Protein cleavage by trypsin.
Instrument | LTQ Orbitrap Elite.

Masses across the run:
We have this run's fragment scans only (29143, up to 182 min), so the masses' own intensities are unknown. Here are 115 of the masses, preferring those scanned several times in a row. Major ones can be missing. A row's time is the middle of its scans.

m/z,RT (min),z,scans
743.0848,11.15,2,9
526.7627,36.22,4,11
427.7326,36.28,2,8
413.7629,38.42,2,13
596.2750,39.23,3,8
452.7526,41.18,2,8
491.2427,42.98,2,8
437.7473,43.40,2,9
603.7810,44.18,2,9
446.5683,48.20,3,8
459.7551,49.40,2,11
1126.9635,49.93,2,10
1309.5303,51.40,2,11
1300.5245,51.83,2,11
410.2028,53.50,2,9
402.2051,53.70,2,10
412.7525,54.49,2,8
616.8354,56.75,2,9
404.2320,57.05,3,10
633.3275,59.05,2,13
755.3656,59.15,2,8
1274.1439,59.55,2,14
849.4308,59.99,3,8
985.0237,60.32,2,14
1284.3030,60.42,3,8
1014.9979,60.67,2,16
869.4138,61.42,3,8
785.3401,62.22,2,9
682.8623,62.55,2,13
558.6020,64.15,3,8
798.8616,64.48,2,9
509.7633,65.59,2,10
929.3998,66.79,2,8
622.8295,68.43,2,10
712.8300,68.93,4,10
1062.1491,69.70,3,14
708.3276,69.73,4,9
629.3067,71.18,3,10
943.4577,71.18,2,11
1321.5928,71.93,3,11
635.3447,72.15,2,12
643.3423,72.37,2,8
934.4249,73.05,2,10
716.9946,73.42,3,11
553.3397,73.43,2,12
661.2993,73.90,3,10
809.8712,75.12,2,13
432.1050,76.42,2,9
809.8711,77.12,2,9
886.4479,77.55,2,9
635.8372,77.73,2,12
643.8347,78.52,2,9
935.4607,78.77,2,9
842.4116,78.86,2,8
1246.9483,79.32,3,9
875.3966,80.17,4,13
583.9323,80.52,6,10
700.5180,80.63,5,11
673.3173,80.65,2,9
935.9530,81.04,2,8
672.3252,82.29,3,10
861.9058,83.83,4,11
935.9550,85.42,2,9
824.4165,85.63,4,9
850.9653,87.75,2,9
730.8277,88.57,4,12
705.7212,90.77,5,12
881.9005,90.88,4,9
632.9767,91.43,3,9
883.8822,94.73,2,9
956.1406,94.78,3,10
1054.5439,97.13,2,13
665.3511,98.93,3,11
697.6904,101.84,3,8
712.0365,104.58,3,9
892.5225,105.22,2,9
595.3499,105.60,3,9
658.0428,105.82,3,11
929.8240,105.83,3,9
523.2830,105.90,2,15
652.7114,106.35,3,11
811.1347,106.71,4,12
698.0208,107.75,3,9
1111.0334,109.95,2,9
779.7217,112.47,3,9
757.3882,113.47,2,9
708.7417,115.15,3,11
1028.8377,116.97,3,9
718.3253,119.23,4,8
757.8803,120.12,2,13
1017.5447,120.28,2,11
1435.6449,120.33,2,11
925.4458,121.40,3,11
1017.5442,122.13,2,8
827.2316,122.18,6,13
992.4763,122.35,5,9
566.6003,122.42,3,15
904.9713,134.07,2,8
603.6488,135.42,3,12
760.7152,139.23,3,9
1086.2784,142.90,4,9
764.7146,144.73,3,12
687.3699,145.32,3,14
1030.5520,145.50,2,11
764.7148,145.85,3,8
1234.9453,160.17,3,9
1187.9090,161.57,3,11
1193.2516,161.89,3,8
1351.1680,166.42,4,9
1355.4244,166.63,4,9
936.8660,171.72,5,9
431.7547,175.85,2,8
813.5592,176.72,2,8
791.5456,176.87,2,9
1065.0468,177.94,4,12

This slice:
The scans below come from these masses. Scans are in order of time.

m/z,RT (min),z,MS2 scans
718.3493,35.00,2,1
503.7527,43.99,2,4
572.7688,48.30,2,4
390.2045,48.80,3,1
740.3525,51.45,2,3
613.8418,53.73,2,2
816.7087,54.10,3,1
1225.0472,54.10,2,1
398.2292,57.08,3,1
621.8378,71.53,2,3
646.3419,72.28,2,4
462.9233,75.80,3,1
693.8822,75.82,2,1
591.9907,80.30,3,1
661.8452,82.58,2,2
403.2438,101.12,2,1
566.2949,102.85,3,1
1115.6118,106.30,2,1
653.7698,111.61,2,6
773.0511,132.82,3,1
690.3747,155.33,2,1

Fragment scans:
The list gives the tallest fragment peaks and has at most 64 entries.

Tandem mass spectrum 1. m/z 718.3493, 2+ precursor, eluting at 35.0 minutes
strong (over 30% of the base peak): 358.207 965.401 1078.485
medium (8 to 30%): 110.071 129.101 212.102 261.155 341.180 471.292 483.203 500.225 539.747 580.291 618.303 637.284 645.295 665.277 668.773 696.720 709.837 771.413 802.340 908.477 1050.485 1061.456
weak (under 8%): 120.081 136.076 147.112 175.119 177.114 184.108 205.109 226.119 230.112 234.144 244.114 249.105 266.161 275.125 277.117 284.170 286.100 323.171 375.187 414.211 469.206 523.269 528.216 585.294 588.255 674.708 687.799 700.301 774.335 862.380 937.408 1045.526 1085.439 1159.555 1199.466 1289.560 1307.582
Possible identities:
1. FENHHHYLPNK (0.99)
Fragment ions:
147.112  y1
261.155  y2
358.207  y3
471.292  y4
771.413  y6
908.477  y7
1045.526  y8
523.269  y8^2
1159.555  y9
580.291  y9^2
277.117  b2
528.216  b4
665.277  b5
802.340  b6
965.401  b7
483.203  b7^2
1078.485  b8
539.747  b8^2
1289.560  b10
645.295  b10^2
129.101  y1-H2O
341.180  y3-NH3
1061.456  b8-NH3
500.225  a4
637.284  a5
937.408  a7
1050.485  a8
709.837  p-NH3^2
184.108  int PN-CO
212.102  int PN
275.125  int HH
414.211  int HYL
110.071  Imm-H
120.081  Imm-F
136.076  Imm-Y

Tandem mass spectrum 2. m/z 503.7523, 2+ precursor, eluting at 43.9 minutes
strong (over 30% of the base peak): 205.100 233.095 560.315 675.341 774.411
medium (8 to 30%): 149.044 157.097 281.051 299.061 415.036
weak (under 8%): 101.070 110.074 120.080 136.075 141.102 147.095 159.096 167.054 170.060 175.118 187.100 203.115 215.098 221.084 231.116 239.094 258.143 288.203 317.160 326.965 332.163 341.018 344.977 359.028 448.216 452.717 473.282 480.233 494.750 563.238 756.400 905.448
Possible identities:
1. TMVDSGQIR (0.99)
Fragment ions:
175.118  y1
288.203  y2
473.282  y4
560.315  y5
675.341  y6
774.411  y7
905.448  y8
233.095  b2
332.163  b3
756.400  y7-H2O
205.100  a2
494.750  p-H2O^2
231.116  int MV
101.070  Imm-Q

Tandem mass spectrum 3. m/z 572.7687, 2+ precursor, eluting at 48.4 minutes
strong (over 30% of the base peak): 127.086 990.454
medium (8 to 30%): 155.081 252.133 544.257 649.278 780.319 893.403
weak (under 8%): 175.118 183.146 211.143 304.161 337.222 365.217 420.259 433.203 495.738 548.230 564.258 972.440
Possible identities:
1. GPPIMTDEER (0.99)
Fragment ions:
175.118  y1
304.161  y2
433.203  y3
548.230  y4
649.278  y5
780.319  y6
893.403  y7
990.454  y8
544.257  y9^2
155.081  b2
252.133  b3
365.217  b4
972.440  y8-H2O
127.086  a2
337.222  a4
564.258  p-NH3^2
211.143  int PI

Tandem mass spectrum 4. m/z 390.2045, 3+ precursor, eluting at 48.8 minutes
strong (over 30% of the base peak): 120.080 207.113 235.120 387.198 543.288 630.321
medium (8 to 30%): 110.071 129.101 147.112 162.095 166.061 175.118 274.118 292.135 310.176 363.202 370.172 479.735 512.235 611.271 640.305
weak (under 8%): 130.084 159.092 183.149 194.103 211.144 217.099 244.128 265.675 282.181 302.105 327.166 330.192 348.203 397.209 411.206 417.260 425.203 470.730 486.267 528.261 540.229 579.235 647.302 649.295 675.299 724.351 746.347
Possible identities:
1. IPHPIADDYK (0.99)
Fragment ions:
147.112  y1
310.176  y2
425.203  y3
540.229  y4
611.271  y5
724.351  y6
411.206  y7^2
479.735  y8^2
528.261  y9^2
211.144  b2
348.203  b3
129.101  y1-H2O
130.084  y1-NH3
470.730  y8-H2O^2
330.192  b3-H2O
183.149  a2
110.071  Imm-H

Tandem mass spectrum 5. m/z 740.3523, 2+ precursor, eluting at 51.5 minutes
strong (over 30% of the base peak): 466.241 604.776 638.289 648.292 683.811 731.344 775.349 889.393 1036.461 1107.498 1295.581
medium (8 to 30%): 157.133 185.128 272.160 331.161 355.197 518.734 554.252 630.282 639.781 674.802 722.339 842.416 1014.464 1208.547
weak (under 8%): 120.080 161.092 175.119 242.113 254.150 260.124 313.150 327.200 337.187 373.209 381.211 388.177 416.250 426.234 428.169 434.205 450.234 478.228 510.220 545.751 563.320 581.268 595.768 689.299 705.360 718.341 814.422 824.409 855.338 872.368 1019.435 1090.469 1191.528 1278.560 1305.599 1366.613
Possible identities:
1. IASTAFNHGDGSFR (0.75)
Fragment ions:
175.119  y1
466.241  y4
581.268  y5
638.289  y6
775.349  y7
388.177  y7^2
889.393  y8
1036.461  y9
518.734  y9^2
1107.498  y10
554.252  y10^2
1208.547  y11
604.776  y11^2
1295.581  y12
648.292  y12^2
1366.613  y13
683.811  y13^2
185.128  b2
272.160  b3
373.209  b4
705.360  b7
842.416  b8
1014.464  b10
872.368  y8-NH3
1019.435  y9-NH3
510.220  y9-NH3^2
1090.469  y10-NH3
1191.528  y11-NH3
595.768  y11-H2O^2
1278.560  y12-NH3
639.781  y12-NH3^2
674.802  y13-H2O^2
254.150  b3-H2O
355.197  b4-H2O
426.234  b5-H2O
824.409  b8-H2O
157.133  a2
814.422  a8
731.344  p-H2O^2
242.113  int AST-H2O
260.124  int AST
331.161  int ASTA
434.205  int TAFN
120.080  Imm-F

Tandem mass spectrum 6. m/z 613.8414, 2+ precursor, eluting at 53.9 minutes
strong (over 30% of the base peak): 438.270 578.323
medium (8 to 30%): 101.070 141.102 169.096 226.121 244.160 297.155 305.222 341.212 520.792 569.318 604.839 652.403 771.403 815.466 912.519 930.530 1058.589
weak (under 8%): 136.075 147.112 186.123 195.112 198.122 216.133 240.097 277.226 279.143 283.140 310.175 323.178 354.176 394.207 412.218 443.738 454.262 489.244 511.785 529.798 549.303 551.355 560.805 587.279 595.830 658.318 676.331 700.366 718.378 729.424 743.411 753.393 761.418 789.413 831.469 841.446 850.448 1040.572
Possible identities: no reliable match

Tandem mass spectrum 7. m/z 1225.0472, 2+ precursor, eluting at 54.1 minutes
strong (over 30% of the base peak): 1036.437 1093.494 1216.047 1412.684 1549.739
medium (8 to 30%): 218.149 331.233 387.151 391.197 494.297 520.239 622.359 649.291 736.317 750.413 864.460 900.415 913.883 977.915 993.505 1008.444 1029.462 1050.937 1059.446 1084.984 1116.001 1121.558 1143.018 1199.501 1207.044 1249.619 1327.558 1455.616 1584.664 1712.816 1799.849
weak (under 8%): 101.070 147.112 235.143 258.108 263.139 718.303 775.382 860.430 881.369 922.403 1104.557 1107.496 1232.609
Possible identities:
1. YVQEESYHYQQENQQYLAK via the M+1 peak (0.90)
Fragment ions:
147.112  y1
218.149  y2
331.233  y3
494.297  y4
622.359  y5
750.413  y6
864.460  y7
993.505  y8
1121.558  y9
1249.619  y10
1412.684  y11
1549.739  y12
775.382  y12^2
1712.816  y13
1799.849  y14
900.415  y14^2
1029.462  y16^2
1093.494  y17^2
1143.018  y18^2
263.139  b2
391.197  b3
520.239  b4
649.291  b5
736.317  b6
1036.437  b8
1199.501  b9
1327.558  b10
1455.616  b11
1584.664  b12
913.883  b14^2
977.915  b15^2
1059.446  b16^2
1116.001  b17^2
1084.984  y17-NH3^2
718.303  b6-H2O
881.369  b7-H2O
1050.937  b16-NH3^2
235.143  a2
1008.444  a8
1216.047  p-NH3^2
258.108  int QE
387.151  int QEE
101.070  Imm-Q

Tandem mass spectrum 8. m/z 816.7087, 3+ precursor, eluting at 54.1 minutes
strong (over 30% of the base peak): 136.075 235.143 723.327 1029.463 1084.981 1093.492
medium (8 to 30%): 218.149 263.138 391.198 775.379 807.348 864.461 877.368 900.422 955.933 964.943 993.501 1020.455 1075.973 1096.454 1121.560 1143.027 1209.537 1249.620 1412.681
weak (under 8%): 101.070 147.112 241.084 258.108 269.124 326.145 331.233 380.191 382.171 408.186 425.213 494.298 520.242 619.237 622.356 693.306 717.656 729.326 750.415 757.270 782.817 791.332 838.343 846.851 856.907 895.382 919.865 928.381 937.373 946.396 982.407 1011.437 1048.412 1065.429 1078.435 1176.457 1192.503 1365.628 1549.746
Possible identities:
1. YVQEESYHYQQENQQYLAK (0.99)
Fragment ions:
147.112  y1
218.149  y2
331.233  y3
494.298  y4
622.356  y5
750.415  y6
864.461  y7
993.501  y8
1121.560  y9
1249.620  y10
1412.681  y11
1549.746  y12
775.379  y12^2
856.907  y13^2
900.422  y14^2
964.943  y15^2
1029.463  y16^2
1093.492  y17^2
1143.027  y18^2
263.138  b2
391.198  b3
520.242  b4
955.933  y15-H2O^2
1020.455  y16-H2O^2
1084.981  y17-NH3^2
235.143  a2
258.108  int QE
101.070  Imm-Q
136.075  Imm-Y

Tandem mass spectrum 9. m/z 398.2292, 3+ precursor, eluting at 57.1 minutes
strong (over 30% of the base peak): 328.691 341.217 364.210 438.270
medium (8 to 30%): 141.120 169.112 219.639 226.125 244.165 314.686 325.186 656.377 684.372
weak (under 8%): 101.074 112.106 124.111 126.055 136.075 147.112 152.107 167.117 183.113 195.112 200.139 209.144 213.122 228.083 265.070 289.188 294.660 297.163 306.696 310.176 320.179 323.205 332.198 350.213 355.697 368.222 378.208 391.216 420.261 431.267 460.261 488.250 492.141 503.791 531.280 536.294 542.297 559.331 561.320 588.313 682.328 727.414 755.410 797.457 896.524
Possible identities:
1. APQVYT[Dehydrated]IPPPK (0.80)
Fragment ions:
147.112  y1
244.165  y2
341.217  y3
438.270  y4
219.639  y4^2
797.457  y7
896.524  y8
561.320  y10^2
755.410  b7
323.205  y3-H2O
420.261  y4-H2O
503.791  y9-H2O^2
378.208  b4-H2O
727.414  a7
325.186  int PQV
488.250  int PQVY
684.372  int PQVYT[Dehydrated]I
136.075  Imm-Y

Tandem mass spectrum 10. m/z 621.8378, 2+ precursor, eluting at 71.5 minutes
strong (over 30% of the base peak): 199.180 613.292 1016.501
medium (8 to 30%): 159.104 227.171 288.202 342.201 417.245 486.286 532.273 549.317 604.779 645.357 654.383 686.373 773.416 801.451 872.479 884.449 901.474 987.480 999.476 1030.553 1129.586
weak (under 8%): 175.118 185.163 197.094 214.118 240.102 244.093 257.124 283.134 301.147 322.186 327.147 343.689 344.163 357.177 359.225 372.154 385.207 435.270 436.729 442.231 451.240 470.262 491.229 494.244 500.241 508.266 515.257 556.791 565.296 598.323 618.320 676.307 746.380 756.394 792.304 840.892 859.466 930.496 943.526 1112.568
Possible identities:
1. ILDQQIDELR (0.99)
Fragment ions:
175.118  y1
288.202  y2
417.245  y3
532.273  y4
645.357  y5
773.416  y6
901.474  y7
451.240  y7^2
1016.501  y8
1129.586  y9
565.296  y9^2
342.201  b3
470.262  b4
598.323  b5
756.394  y6-NH3
884.449  y7-NH3
442.231  y7-H2O^2
999.476  y8-NH3
500.241  y8-NH3^2
1112.568  y9-NH3
199.180  a2
244.093  int DQ
257.124  int QQ
357.177  int LDQ
372.154  int DQQ

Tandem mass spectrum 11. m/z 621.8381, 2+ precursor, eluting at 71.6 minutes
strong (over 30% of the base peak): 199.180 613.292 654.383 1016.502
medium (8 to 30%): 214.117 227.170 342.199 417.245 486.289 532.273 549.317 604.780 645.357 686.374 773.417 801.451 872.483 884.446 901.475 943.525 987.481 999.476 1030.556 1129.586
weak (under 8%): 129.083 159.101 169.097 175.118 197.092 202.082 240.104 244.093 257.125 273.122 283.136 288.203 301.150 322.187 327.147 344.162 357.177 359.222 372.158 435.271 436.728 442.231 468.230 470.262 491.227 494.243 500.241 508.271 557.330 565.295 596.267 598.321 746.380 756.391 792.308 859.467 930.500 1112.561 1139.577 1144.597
The same precursor as scan 10 and at about the same time. Recurring here: that scan's y3, y4, y5, y6, y7, y8, y9 and y9^2.
Possible identities:
1. ILDQQIDELR (0.99)
Fragment ions:
175.118  y1
288.203  y2
417.245  y3
532.273  y4
645.357  y5
773.417  y6
901.475  y7
1016.502  y8
1129.586  y9
565.295  y9^2
342.199  b3
470.262  b4
598.321  b5
756.391  y6-NH3
884.446  y7-NH3
442.231  y7-H2O^2
999.476  y8-NH3
500.241  y8-NH3^2
1112.561  y9-NH3
199.180  a2
244.093  int DQ
257.125  int QQ
357.177  int LDQ

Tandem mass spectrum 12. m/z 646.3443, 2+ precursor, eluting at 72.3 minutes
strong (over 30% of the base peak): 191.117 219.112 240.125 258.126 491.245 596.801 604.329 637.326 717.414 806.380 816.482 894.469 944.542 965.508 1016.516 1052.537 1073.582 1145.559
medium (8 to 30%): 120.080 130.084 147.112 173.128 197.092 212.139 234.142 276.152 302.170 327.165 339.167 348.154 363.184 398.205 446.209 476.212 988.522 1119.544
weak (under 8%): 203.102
Possible identities:
1. AFEQVLIQESK (0.90)
Fragment ions:
147.112  y1
234.142  y2
363.184  y3
491.245  y4
604.329  y5
717.414  y6
816.482  y7
944.542  y8
1073.582  y9
219.112  b2
348.154  b3
476.212  b4
191.117  a2
120.080  Imm-F

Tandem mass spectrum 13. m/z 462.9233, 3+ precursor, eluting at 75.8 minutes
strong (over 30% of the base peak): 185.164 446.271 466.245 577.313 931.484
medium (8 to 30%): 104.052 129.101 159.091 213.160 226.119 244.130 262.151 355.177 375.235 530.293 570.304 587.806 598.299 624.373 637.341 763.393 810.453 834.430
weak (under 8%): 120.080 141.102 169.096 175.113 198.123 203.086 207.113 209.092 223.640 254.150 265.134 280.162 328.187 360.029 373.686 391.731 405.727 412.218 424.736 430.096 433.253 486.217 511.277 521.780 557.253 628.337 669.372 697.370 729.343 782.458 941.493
Possible identities:
1. LVDKPAWMALSR (0.50)
2. IVDKPAWMALSR (0.50)
Leucine and isoleucine cannot be told apart here.
Fragment ions for the leading candidate:
262.151  y2
375.235  y3
446.271  y4
223.640  y4^2
577.313  y5
763.393  y6
834.430  y7
931.484  y8
466.245  y8^2
530.293  y9^2
587.806  y10^2
637.341  y11^2
213.160  b2
328.187  b3
624.373  b6
810.453  b7
405.727  b7^2
941.493  b8
373.686  y6-NH3^2
521.780  y9-NH3^2
628.337  y11-H2O^2
185.164  a2
782.458  a7
141.102  int PA-CO
169.096  int PA
203.086  int MA
244.130  int DK
355.177  int PAW
412.218  int DKPA
486.217  int PAWM
557.253  int PAWMA
104.052  Imm-M
159.091  Imm-W

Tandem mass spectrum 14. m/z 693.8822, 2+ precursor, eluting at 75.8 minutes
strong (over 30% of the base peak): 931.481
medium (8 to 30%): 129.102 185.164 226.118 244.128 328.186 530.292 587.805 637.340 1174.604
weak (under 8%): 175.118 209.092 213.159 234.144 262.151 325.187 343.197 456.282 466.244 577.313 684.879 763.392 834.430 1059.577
Possible identities:
1. LVDKPAWMALSR (0.50)
2. IVDKPAWMALSR (0.50)
Leucine and isoleucine cannot be told apart here.
Fragment ions for the leading candidate:
175.118  y1
262.151  y2
577.313  y5
763.392  y6
834.430  y7
931.481  y8
466.244  y8^2
1059.577  y9
530.292  y9^2
1174.604  y10
587.805  y10^2
637.340  y11^2
213.159  b2
328.186  b3
456.282  b4
185.164  a2
684.879  p-H2O^2
244.128  int DK
343.197  int VDK

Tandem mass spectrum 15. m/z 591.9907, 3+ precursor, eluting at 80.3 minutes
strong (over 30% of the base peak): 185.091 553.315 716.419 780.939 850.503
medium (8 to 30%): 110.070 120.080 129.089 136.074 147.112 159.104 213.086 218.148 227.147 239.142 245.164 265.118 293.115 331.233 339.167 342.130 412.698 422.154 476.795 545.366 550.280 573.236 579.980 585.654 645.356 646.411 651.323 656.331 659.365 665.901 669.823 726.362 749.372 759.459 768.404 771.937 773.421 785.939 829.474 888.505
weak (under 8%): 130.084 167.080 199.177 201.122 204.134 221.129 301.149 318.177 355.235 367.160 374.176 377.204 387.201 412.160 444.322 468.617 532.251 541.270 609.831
Possible identities:
1. DPETRPQVGFTTILAK via the M+1 peak (0.99)
Fragment ions:
147.112  y1
218.148  y2
331.233  y3
444.322  y4
545.366  y5
646.411  y6
850.503  y8
665.901  y12^2
716.419  y13^2
780.939  y14^2
829.474  y15^2
553.315  y15^3
213.086  b2
342.130  b3
412.698  b7^2
130.084  y1-NH3
201.122  y2-NH3
771.937  y14-H2O^2
185.091  a2
585.654  p-H2O^3
387.201  int ETR
120.080  Imm-F

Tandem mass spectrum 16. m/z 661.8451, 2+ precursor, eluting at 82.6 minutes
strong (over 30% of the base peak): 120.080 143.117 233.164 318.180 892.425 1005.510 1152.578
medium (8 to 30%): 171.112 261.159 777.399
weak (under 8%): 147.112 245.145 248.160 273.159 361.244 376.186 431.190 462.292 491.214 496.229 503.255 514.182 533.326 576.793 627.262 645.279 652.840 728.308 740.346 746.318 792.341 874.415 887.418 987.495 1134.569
Possible identities:
1. GIFIDDEATLTK (0.99)
Fragment ions:
147.112  y1
248.160  y2
361.244  y3
462.292  y4
533.326  y5
777.399  y7
892.425  y8
1005.510  y9
503.255  y9^2
1152.578  y10
576.793  y10^2
171.112  b2
318.180  b3
874.415  y8-H2O
987.495  y9-H2O
1134.569  y10-H2O
143.117  a2
652.840  p-H2O^2
233.164  int IF-CO
261.159  int IF
376.186  int FID
491.214  int FIDD
120.080  Imm-F

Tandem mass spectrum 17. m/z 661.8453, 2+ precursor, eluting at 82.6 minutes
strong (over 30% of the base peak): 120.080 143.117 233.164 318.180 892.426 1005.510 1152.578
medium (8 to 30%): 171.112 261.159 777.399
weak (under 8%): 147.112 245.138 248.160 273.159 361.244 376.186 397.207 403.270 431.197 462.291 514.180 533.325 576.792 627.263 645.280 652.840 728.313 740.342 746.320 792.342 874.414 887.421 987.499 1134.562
Same precursor as scan 16 and at about the same time. Shared peaks include that scan's y3, y4, y5, y7, y8, y9, y10 and y10^2.
Possible identities:
1. GIFIDDEATLTK (0.99)
Fragment ions:
147.112  y1
248.160  y2
361.244  y3
462.291  y4
533.325  y5
777.399  y7
892.426  y8
1005.510  y9
1152.578  y10
576.792  y10^2
171.112  b2
318.180  b3
874.414  y8-H2O
987.499  y9-H2O
1134.562  y10-H2O
143.117  a2
652.840  p-H2O^2
233.164  int IF-CO
261.159  int IF
376.186  int FID
120.080  Imm-F

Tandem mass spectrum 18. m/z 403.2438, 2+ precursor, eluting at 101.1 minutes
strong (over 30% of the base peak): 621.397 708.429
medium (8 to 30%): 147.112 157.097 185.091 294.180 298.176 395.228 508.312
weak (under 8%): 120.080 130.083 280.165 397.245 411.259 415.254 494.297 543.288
Possible identities:
1. PSLLTFK (0.99)
Fragment ions:
147.112  y1
294.180  y2
395.228  y3
508.312  y4
621.397  y5
708.429  y6
185.091  b2
298.176  b3
411.259  b4
280.165  b3-H2O
494.297  b5-H2O
157.097  a2
415.254  int SLLT
120.080  Imm-F

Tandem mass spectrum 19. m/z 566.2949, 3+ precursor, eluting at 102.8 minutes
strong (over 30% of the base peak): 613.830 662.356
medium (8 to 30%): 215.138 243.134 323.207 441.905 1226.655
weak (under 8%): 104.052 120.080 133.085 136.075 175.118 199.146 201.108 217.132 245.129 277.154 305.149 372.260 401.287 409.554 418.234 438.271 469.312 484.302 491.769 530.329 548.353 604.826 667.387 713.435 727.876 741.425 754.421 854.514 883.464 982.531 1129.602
Possible identities:
1. LEMPPFVESHELLR (0.99)
Fragment ions:
175.118  y1
401.287  y3
530.329  y4
667.387  y5
754.421  y6
883.464  y7
982.531  y8
491.769  y8^2
1129.602  y9
1226.655  y10
613.830  y10^2
662.356  y11^2
441.905  y11^3
727.876  y12^2
243.134  b2
604.826  y10-H2O^2
215.138  a2
217.132  int PF-CO
245.129  int PF
104.052  Imm-M
120.080  Imm-F

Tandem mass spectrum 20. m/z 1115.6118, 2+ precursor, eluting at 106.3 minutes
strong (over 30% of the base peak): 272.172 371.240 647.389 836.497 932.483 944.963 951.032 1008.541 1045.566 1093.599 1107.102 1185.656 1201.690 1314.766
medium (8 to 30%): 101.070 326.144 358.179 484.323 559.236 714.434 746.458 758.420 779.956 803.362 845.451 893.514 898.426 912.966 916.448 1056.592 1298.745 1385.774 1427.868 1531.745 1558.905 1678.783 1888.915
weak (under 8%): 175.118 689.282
Possible identities:
1. TLDNDIMLIKLSSP[Oxidation]VTLNAR (0.35)
Fragment ions:
175.118  y1
1201.690  y11
1314.766  y12
1427.868  y13
714.434  y13^2
1558.905  y14
779.956  y14^2
836.497  y15^2
951.032  y17^2
1008.541  y18^2
559.236  b5
803.362  b7
916.448  b8
1107.102  p-NH3^2

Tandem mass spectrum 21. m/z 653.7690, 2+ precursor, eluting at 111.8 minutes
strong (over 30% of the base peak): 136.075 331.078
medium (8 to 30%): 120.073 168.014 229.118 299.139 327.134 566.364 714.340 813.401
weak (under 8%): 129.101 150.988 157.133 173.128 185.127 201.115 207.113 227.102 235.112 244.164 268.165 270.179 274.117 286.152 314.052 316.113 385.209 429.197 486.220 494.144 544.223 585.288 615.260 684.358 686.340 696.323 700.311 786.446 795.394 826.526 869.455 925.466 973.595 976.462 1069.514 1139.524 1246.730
Possible identities:
1. VEAEDLGVYYC[Methylthio] (0.99)
Fragment ions:
168.014  y1
331.078  y2
494.144  y3
229.118  b2
429.197  b4
544.223  b5
813.401  b8
976.462  b9
1139.524  b10
696.323  b7-H2O
795.394  b8-H2O
270.179  int LGV
299.139  int YY-CO
316.113  int AED
327.134  int YY
385.209  int DLGV
136.075  Imm-Y

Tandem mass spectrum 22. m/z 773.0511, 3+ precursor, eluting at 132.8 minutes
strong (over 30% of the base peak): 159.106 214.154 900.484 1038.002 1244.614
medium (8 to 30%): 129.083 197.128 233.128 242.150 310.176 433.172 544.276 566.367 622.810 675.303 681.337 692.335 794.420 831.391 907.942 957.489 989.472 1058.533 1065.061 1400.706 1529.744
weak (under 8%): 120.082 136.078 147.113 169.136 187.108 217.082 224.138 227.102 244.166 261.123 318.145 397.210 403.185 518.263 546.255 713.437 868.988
Possible identities:
1. QIPYGDIEGVWTYIHFSYK via the M+1 peak (0.99)
Fragment ions:
147.113  y1
310.176  y2
397.210  y3
544.276  y4
681.337  y5
794.420  y6
957.489  y7
1058.533  y8
1244.614  y9
622.810  y9^2
1400.706  y11
1529.744  y12
907.942  y15^2
989.472  y16^2
1038.002  y17^2
242.150  b2
692.335  y11-NH3^2
224.138  b2-H2O
214.154  a2
233.128  int PY-CO
261.123  int PY
318.145  int PYG
433.172  int PYGD
546.255  int PYGDI
675.303  int PYGDIE
120.082  Imm-F
136.078  Imm-Y

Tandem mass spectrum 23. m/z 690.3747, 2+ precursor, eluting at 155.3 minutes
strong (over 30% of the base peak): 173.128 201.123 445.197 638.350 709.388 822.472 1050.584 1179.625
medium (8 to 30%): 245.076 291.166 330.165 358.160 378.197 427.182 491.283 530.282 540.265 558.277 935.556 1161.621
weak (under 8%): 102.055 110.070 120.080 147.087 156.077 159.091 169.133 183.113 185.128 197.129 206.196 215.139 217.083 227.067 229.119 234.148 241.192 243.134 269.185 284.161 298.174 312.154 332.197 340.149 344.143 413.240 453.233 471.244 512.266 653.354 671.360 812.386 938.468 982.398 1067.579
Possible identities:
1. SLEDLIAFLSGSK (0.99)
Fragment ions:
234.148  y2
291.166  y3
378.197  y4
491.283  y5
638.350  y6
709.388  y7
822.472  y8
935.556  y9
1050.584  y10
1179.625  y11
201.123  b2
330.165  b3
445.197  b4
558.277  b5
671.360  b6
1161.621  y11-H2O
183.113  b2-H2O
312.154  b3-H2O
427.182  b4-H2O
540.265  b5-H2O
653.354  b6-H2O
173.128  a2
530.282  a5
185.128  int IA
215.139  int LE-CO
217.083  int ED-CO
227.067  int ED-H2O
229.119  int DL
243.134  int LE
245.076  int ED
332.197  int IAF
340.149  int LED-H2O
358.160  int LED
413.240  int DLIA
471.244  int LEDL
102.055  Imm-E
120.080  Imm-F

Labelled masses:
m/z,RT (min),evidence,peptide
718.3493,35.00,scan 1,FENHHHYLPNK
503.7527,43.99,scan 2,TMVDSGQIR
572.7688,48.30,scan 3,GPPIMTDEER
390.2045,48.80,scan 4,IPHPIADDYK
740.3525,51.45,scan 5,IASTAFNHGDGSFR (uncertain)
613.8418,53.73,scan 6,unassigned
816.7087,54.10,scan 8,YVQEESYHYQQENQQYLAK
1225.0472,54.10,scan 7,YVQEESYHYQQENQQYLAK via the M+1 peak
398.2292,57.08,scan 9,APQVYT[Dehydrated]IPPPK (uncertain)
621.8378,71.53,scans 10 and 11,ILDQQIDELR
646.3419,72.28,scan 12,AFEQVLIQESK
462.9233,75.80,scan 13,LVDKPAWMALSR (I or L uncertain)
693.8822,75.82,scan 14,LVDKPAWMALSR (I or L uncertain)
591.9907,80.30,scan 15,DPETRPQVGFTTILAK via the M+1 peak
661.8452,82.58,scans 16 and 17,GIFIDDEATLTK
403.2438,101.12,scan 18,PSLLTFK
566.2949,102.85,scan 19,LEMPPFVESHELLR
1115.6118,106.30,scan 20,TLDNDIMLIKLSSP[Oxidation]VTLNAR (only a guess)
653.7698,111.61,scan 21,VEAEDLGVYYC[Methylthio]
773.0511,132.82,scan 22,QIPYGDIEGVWTYIHFSYK via the M+1 peak
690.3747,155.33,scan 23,SLEDLIAFLSGSK